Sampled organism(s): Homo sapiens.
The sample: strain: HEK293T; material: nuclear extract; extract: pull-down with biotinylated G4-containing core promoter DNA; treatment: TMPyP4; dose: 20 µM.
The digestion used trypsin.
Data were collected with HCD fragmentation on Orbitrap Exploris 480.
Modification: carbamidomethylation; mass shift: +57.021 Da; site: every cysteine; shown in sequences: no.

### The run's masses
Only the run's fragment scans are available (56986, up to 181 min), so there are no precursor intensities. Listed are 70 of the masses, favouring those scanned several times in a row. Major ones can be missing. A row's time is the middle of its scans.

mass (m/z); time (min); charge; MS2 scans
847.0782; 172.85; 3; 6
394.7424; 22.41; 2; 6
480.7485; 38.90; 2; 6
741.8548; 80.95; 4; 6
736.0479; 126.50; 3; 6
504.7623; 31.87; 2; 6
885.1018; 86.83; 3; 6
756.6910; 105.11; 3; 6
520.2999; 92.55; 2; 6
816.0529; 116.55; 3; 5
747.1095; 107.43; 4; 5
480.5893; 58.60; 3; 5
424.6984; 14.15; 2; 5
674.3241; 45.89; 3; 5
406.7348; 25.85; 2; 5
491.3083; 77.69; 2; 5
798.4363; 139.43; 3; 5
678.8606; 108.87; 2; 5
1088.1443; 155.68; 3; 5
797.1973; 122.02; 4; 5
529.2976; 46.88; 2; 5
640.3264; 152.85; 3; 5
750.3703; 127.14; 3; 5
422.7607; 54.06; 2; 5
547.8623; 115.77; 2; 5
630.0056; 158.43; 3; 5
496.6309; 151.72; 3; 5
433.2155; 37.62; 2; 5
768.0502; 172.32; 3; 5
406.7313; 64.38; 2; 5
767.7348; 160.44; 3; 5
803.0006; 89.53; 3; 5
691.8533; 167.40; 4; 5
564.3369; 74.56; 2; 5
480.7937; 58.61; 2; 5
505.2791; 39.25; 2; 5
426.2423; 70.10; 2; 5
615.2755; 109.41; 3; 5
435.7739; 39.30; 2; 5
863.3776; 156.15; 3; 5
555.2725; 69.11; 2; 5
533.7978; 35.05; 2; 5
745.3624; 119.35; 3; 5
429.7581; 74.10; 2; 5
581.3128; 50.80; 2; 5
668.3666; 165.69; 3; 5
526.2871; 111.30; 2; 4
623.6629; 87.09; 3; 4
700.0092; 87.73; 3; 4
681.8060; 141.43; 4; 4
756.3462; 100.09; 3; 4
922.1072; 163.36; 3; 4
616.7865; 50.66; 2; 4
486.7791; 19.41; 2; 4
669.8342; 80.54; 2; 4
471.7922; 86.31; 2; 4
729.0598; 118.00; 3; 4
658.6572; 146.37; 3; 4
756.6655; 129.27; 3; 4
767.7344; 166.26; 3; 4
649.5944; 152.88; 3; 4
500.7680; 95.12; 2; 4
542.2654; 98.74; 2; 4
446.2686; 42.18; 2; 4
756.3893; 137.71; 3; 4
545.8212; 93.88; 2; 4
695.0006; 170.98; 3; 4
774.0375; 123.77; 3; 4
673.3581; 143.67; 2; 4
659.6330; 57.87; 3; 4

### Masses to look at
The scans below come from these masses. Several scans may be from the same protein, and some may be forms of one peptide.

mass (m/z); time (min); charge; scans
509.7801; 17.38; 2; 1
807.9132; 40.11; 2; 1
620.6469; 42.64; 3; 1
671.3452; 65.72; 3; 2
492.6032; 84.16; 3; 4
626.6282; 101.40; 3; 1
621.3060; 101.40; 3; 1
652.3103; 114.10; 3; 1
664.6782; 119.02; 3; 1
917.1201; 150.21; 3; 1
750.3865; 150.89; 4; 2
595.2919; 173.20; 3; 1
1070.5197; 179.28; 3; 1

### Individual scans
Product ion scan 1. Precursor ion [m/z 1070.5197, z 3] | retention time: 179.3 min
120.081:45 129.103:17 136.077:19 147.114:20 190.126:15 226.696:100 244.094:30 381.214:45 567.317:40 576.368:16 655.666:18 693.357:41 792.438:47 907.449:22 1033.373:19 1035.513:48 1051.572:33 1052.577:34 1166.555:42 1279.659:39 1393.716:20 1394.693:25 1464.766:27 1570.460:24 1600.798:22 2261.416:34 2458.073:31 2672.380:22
Peak labels: 120.081 -> immonium F; 129.103 -> y1-H2O; 136.077 -> immonium Y; 147.114 -> y1; 244.094 -> DQ internal; 381.214 -> y3; 567.317 -> y5; 693.357 -> b6; 792.438 -> b7; 907.449 -> b8; 1035.513 -> b9; 1051.572 -> y9; 1052.577 -> y9 isotope; 1166.555 -> b10; 1279.659 -> b11; 1393.716 -> y12; 1464.766 -> y13
ID: HVVLDEVDQMLDM[Oxidation]GFADQVEEILSVAYK
Estimated confidence: good
From: Nucleolar RNA helicase 2 (DDX21, Q9NR30)

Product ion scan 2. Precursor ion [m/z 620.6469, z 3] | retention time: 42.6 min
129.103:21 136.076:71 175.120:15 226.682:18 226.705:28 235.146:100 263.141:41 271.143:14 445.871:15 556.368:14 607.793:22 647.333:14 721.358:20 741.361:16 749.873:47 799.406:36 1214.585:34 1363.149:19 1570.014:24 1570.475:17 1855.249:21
Peak labels: 136.076 -> immonium Y; 175.120 -> y1; 235.146 -> a2; 263.141 -> b2; 271.143 -> VGN internal; 607.793 -> y11++; 647.333 -> y5; 721.358 -> y13++; 741.361 -> y14-NH3++; 749.873 -> y14++; 799.406 -> y15++; 1214.585 -> y11
ID: VYVGNLGN[Ammonia-loss]NGNKTELER
Estimated confidence: speculative
Other contenders: VYVGNLGNN[Ammonia-loss]GNKTELER - speculative; VYVGNLGNNGN[Ammonia-loss]KTELER - speculative
These differ only in where the modification sits.
From: Serine/arginine-rich splicing factor 3 (SRSF3, P84103), if the peptide is right

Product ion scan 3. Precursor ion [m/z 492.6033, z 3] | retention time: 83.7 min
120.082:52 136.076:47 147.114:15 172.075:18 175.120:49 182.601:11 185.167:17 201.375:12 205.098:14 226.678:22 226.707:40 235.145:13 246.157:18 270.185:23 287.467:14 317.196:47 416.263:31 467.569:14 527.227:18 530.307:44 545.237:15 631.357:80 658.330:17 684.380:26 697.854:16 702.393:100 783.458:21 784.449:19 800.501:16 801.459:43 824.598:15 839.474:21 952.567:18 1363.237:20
Peak labels: 120.082 -> immonium F; 172.075 -> b2; 175.120 -> y1; 205.098 -> FG internal; 246.157 -> y2; 270.185 -> GVL internal; 317.196 -> y3; 416.263 -> y4; 530.307 -> y5; 545.237 -> b6-NH3; 631.357 -> y6; 658.330 -> b7-NH3; 684.380 -> y7-H2O; 702.393 -> y7; 783.458 -> y8-H2O; 801.459 -> y8
ID: NGSFGVLVATNVAAR
Estimated confidence: firm
From: Nucleolar RNA helicase 2 (DDX21, Q9NR30)

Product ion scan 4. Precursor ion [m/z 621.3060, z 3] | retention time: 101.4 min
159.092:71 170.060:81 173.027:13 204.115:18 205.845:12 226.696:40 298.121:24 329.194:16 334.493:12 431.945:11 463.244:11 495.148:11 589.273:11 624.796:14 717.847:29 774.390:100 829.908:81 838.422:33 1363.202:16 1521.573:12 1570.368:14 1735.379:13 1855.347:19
Peak labels: 159.092 -> immonium W; 298.121 -> b2-NH3; 329.194 -> y3; 463.244 -> y8++; 589.273 -> y10++; 624.796 -> y11++; 717.847 -> y13++; 774.390 -> y14++; 829.908 -> y15-NH3++; 838.422 -> y15++
ID: WQLSVATEQPELEGPR with a sodium ion in place of a proton (+21.982 Da) (unlocalised)
Estimated confidence: tentative
From: Nucleolar RNA helicase 2 (DDX21, Q9NR30), if the peptide is right

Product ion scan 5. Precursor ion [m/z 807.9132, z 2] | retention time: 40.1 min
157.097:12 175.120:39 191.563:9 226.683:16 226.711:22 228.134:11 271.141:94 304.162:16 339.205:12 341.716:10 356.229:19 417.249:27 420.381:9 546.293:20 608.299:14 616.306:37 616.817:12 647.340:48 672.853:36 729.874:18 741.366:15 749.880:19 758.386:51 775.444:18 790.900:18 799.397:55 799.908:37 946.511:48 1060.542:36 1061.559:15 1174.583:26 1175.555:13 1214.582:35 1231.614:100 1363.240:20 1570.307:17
Peak labels: 157.097 -> b2; 175.120 -> y1; 228.134 -> NL internal; 271.141 -> b3; 304.162 -> y2; 417.249 -> y3; 546.293 -> y4; 616.306 -> y11++; 647.340 -> y5; 672.853 -> y12++; 729.874 -> y13++; 749.880 -> y14-NH3++; 758.386 -> y14++; 775.444 -> y6; 799.397 -> p-NH3++; 946.511 -> y8; 1060.542 -> y9; 1174.583 -> y10; 1214.582 -> y11-NH3; 1231.614 -> y11
ID: VGNLGNNGNKTELER
Estimated confidence: firm
From: Serine/arginine-rich splicing factor 3 (SRSF3, P84103)

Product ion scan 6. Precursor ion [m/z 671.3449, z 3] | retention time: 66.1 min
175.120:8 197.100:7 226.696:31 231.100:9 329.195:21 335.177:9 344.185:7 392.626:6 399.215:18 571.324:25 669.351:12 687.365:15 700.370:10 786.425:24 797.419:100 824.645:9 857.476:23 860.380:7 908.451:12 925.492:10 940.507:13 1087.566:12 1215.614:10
Peak labels: 175.120 -> y1; 231.100 -> TE internal; 329.195 -> y3; 335.177 -> b5-H2O++; 344.185 -> b5++; 399.215 -> y7++; 571.324 -> y5; 669.351 -> b5-H2O; 687.365 -> b5; 700.370 -> y6; 786.425 -> b6; 797.419 -> y7; 857.476 -> b7; 908.451 -> y8-NH3; 925.492 -> y8; 940.507 -> b8-H2O; 1087.566 -> b9; 1215.614 -> b10
ID: RW[Oxidation]QLSVATEQPELEGPR
Estimated confidence: fair
From: Nucleolar RNA helicase 2 (DDX21, Q9NR30), if the peptide is right

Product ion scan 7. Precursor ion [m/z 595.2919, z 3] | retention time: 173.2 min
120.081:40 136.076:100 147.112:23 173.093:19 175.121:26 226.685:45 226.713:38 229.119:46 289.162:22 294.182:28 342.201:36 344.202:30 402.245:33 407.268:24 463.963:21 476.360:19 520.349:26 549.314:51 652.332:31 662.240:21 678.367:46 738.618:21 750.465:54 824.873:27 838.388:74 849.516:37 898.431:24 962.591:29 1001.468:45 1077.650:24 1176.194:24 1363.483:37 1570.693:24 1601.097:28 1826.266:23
Peak labels: 120.081 -> immonium F; 136.076 -> immonium Y; 175.121 -> y1; 289.162 -> y2; 402.245 -> y3; 549.314 -> y4; 652.332 -> b6-H2O; 678.367 -> y5; 838.388 -> y6; 1001.468 -> y7
ID: EELLNALYCEFINR
Estimated confidence: firm
From: Transcription elongation factor SPT6 (SUPT6H, Q7KZ85)

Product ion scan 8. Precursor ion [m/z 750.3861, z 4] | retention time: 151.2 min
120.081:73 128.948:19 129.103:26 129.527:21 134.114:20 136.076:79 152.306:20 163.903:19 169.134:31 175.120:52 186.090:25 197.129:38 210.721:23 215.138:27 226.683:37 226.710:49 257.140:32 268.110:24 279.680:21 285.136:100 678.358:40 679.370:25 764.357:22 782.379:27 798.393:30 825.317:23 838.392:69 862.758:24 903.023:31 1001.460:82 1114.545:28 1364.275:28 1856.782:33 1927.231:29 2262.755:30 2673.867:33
Against scan 7, this peptide measures about 1214.66 Da heavier. The peaks in common include that scan's y1, y5, y6 and y7.
Peak labels: 120.081 -> immonium F; 136.076 -> immonium Y; 175.120 -> y1; 186.090 -> NA internal; 257.140 -> a2; 285.136 -> b2; 678.358 -> y5; 838.392 -> y6; 1001.460 -> y7; 1114.545 -> y8
ID: FHPLQEHVVKEELLNALYCEFINR
Estimated confidence: good
From: Transcription elongation factor SPT6 (SUPT6H, Q7KZ85)

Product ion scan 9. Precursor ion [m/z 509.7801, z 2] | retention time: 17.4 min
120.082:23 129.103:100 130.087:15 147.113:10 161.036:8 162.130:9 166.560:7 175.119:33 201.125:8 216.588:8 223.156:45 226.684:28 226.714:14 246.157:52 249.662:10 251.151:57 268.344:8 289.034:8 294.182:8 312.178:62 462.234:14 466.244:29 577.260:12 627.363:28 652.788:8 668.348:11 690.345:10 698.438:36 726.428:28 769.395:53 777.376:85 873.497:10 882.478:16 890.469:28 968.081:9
Peak labels: 175.119 -> y1; 246.157 -> y2; 462.234 -> y4; 577.260 -> y5; 690.345 -> y6; 777.376 -> y7; 890.469 -> y8
ID: KLSLDTDAR
Estimated confidence: firm
From: SAFB-like transcription modulator (SLTM, Q9NWH9)

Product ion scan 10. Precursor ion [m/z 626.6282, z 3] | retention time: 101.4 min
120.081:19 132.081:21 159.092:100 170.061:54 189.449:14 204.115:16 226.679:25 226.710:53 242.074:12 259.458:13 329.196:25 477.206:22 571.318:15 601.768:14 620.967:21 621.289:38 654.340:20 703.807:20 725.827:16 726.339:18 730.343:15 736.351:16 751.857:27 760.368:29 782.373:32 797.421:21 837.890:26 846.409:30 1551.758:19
Peak labels: 159.092 -> immonium W; 329.196 -> y3; 571.318 -> y5; 620.967 -> p-NH3+++; 725.827 -> y13++; 782.373 -> y14++; 797.421 -> y7; 837.890 -> y15-NH3++; 846.409 -> y15++
ID: WQLSVATEQPELEGPR + a calcium ion in place of two protons (+37.947 Da) (site open)
Estimated confidence: tentative
From: Nucleolar RNA helicase 2 (DDX21, Q9NR30), if the peptide is right

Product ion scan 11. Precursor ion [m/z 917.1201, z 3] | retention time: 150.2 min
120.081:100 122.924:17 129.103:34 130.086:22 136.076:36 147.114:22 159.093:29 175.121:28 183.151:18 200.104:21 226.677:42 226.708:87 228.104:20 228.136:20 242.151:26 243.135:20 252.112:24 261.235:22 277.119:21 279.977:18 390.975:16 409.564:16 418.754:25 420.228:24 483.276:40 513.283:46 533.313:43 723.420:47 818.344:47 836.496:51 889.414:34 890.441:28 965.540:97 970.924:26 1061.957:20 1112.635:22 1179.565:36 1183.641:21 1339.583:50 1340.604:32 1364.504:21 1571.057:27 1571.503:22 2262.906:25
Peak labels: 120.081 -> immonium F; 129.103 -> y1-H2O; 130.086 -> y1-NH3; 147.114 -> y1; 200.104 -> AQ internal; 228.136 -> QV internal; 242.151 -> IQ internal; 243.135 -> IE internal; 277.119 -> EF internal; 418.754 -> b7++; 420.228 -> y3; 483.276 -> b8++; 513.283 -> b4; 533.313 -> y4; 723.420 -> b6; 836.496 -> b7; 965.540 -> b8; 1179.565 -> y10; 1183.641 -> b10; 1339.583 -> y11
ID: RIQDPLIEFAQVCSSDEDILCLK
Estimated confidence: good
From: Transcription elongation factor SPT6 (SUPT6H, Q7KZ85)

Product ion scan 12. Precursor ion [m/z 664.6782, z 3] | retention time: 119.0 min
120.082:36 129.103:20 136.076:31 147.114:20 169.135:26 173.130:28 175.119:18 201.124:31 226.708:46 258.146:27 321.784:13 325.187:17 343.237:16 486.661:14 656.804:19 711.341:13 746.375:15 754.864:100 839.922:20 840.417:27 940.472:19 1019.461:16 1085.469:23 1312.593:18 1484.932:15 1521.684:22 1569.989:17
Peak labels: 129.103 -> y1-H2O; 147.114 -> y1; 173.130 -> a2; 201.124 -> b2; 258.146 -> y3-NH3; 325.187 -> PVGA internal; 656.804 -> y13++; 754.864 -> y15++; 839.922 -> y17++; 840.417 -> y17++ isotope; 1085.469 -> y10; 1312.593 -> y13
ID: ISLGLPVGAVINCADNTGAK, carrying a sodium ion in place of a proton (+21.982 Da) at an undetermined site
Estimated confidence: tentative
From: Large ribosomal subunit protein uL14 (RPL23, P62829), if the peptide is right

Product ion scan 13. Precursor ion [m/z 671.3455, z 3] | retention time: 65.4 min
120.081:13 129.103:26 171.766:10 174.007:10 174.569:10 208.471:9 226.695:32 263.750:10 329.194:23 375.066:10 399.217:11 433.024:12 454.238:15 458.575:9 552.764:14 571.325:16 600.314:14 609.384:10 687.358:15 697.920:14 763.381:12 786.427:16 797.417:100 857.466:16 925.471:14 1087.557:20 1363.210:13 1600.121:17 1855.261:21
Peak labels: 329.194 -> y3; 399.217 -> y7++; 454.238 -> y8-H2O++; 571.325 -> y5; 687.358 -> b5; 786.427 -> b6; 797.417 -> y7; 857.466 -> b7; 925.471 -> y8; 1087.557 -> b9
ID: RW[Oxidation]QLSVATEQPELEGPR
Estimated confidence: fair
From: Nucleolar RNA helicase 2 (DDX21, Q9NR30), if the peptide is right

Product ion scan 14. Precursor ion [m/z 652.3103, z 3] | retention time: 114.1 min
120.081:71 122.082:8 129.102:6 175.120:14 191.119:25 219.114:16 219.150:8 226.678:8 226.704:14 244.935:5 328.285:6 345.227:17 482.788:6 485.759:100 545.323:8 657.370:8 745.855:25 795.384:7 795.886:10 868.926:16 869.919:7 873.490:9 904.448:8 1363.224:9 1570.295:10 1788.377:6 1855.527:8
Peak labels: 120.081 -> immonium F; 175.120 -> y1; 191.119 -> a2; 219.114 -> b2; 345.227 -> y3; 485.759 -> y9++; 745.855 -> y13++; 795.384 -> y14++; 795.886 -> y14++ isotope; 868.926 -> y15++; 904.448 -> y16++
ID: FAFVEFEDPRDAADAVR
Estimated confidence: good
From: Serine/arginine-rich splicing factor 3 (SRSF3, P84103)

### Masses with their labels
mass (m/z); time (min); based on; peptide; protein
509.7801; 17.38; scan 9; KLSLDTDAR; SLTM
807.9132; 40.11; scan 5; VGNLGNNGNKTELER; SRSF3
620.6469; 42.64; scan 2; VYVGNLGN[Ammonia-loss]NGNKTELER (only a guess); SRSF3, if the peptide is right
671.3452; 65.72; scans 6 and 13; RW[Oxidation]QLSVATEQPELEGPR (uncertain); DDX21, if the peptide is right
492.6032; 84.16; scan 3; NGSFGVLVATNVAAR; DDX21
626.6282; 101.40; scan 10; WQLSVATEQPELEGPR and a calcium ion in place of two protons (+37.947 Da), position not fixed by the fragments (only a guess); DDX21, if the peptide is right
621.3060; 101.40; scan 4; WQLSVATEQPELEGPR with a sodium ion in place of a proton (+21.982 Da) (unlocalised) (only a guess); DDX21, if the peptide is right
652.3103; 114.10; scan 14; FAFVEFEDPRDAADAVR; SRSF3
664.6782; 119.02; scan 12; ISLGLPVGAVINCADNTGAK with a sodium ion in place of a proton (+21.982 Da) (unlocalised) (only a guess); RPL23, if the peptide is right
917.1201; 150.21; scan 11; RIQDPLIEFAQVCSSDEDILCLK; SUPT6H
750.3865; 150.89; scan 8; FHPLQEHVVKEELLNALYCEFINR; SUPT6H
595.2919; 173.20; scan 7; EELLNALYCEFINR; SUPT6H
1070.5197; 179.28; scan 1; HVVLDEVDQMLDM[Oxidation]GFADQVEEILSVAYK; DDX21

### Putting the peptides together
- Scans 1 and 3: 2 peptides of Nucleolar RNA helicase 2 (DDX21, Q9NR30). These scans cover residues 335-362 and 485-499 of its 783 residues. Scans 4, 6, 10 and 13 may belong here too.
- Scans 5 and 14: 2 peptides of Serine/arginine-rich splicing factor 3 (SRSF3, P84103). These scans cover residues 14-28 and 48-64 of its 164 residues. Scan 2 may belong here too.
- Scans 7, 8 and 11: 3 peptides of Transcription elongation factor SPT6 (SUPT6H, Q7KZ85). These scans cover residues 919-965 of its 1726 residues.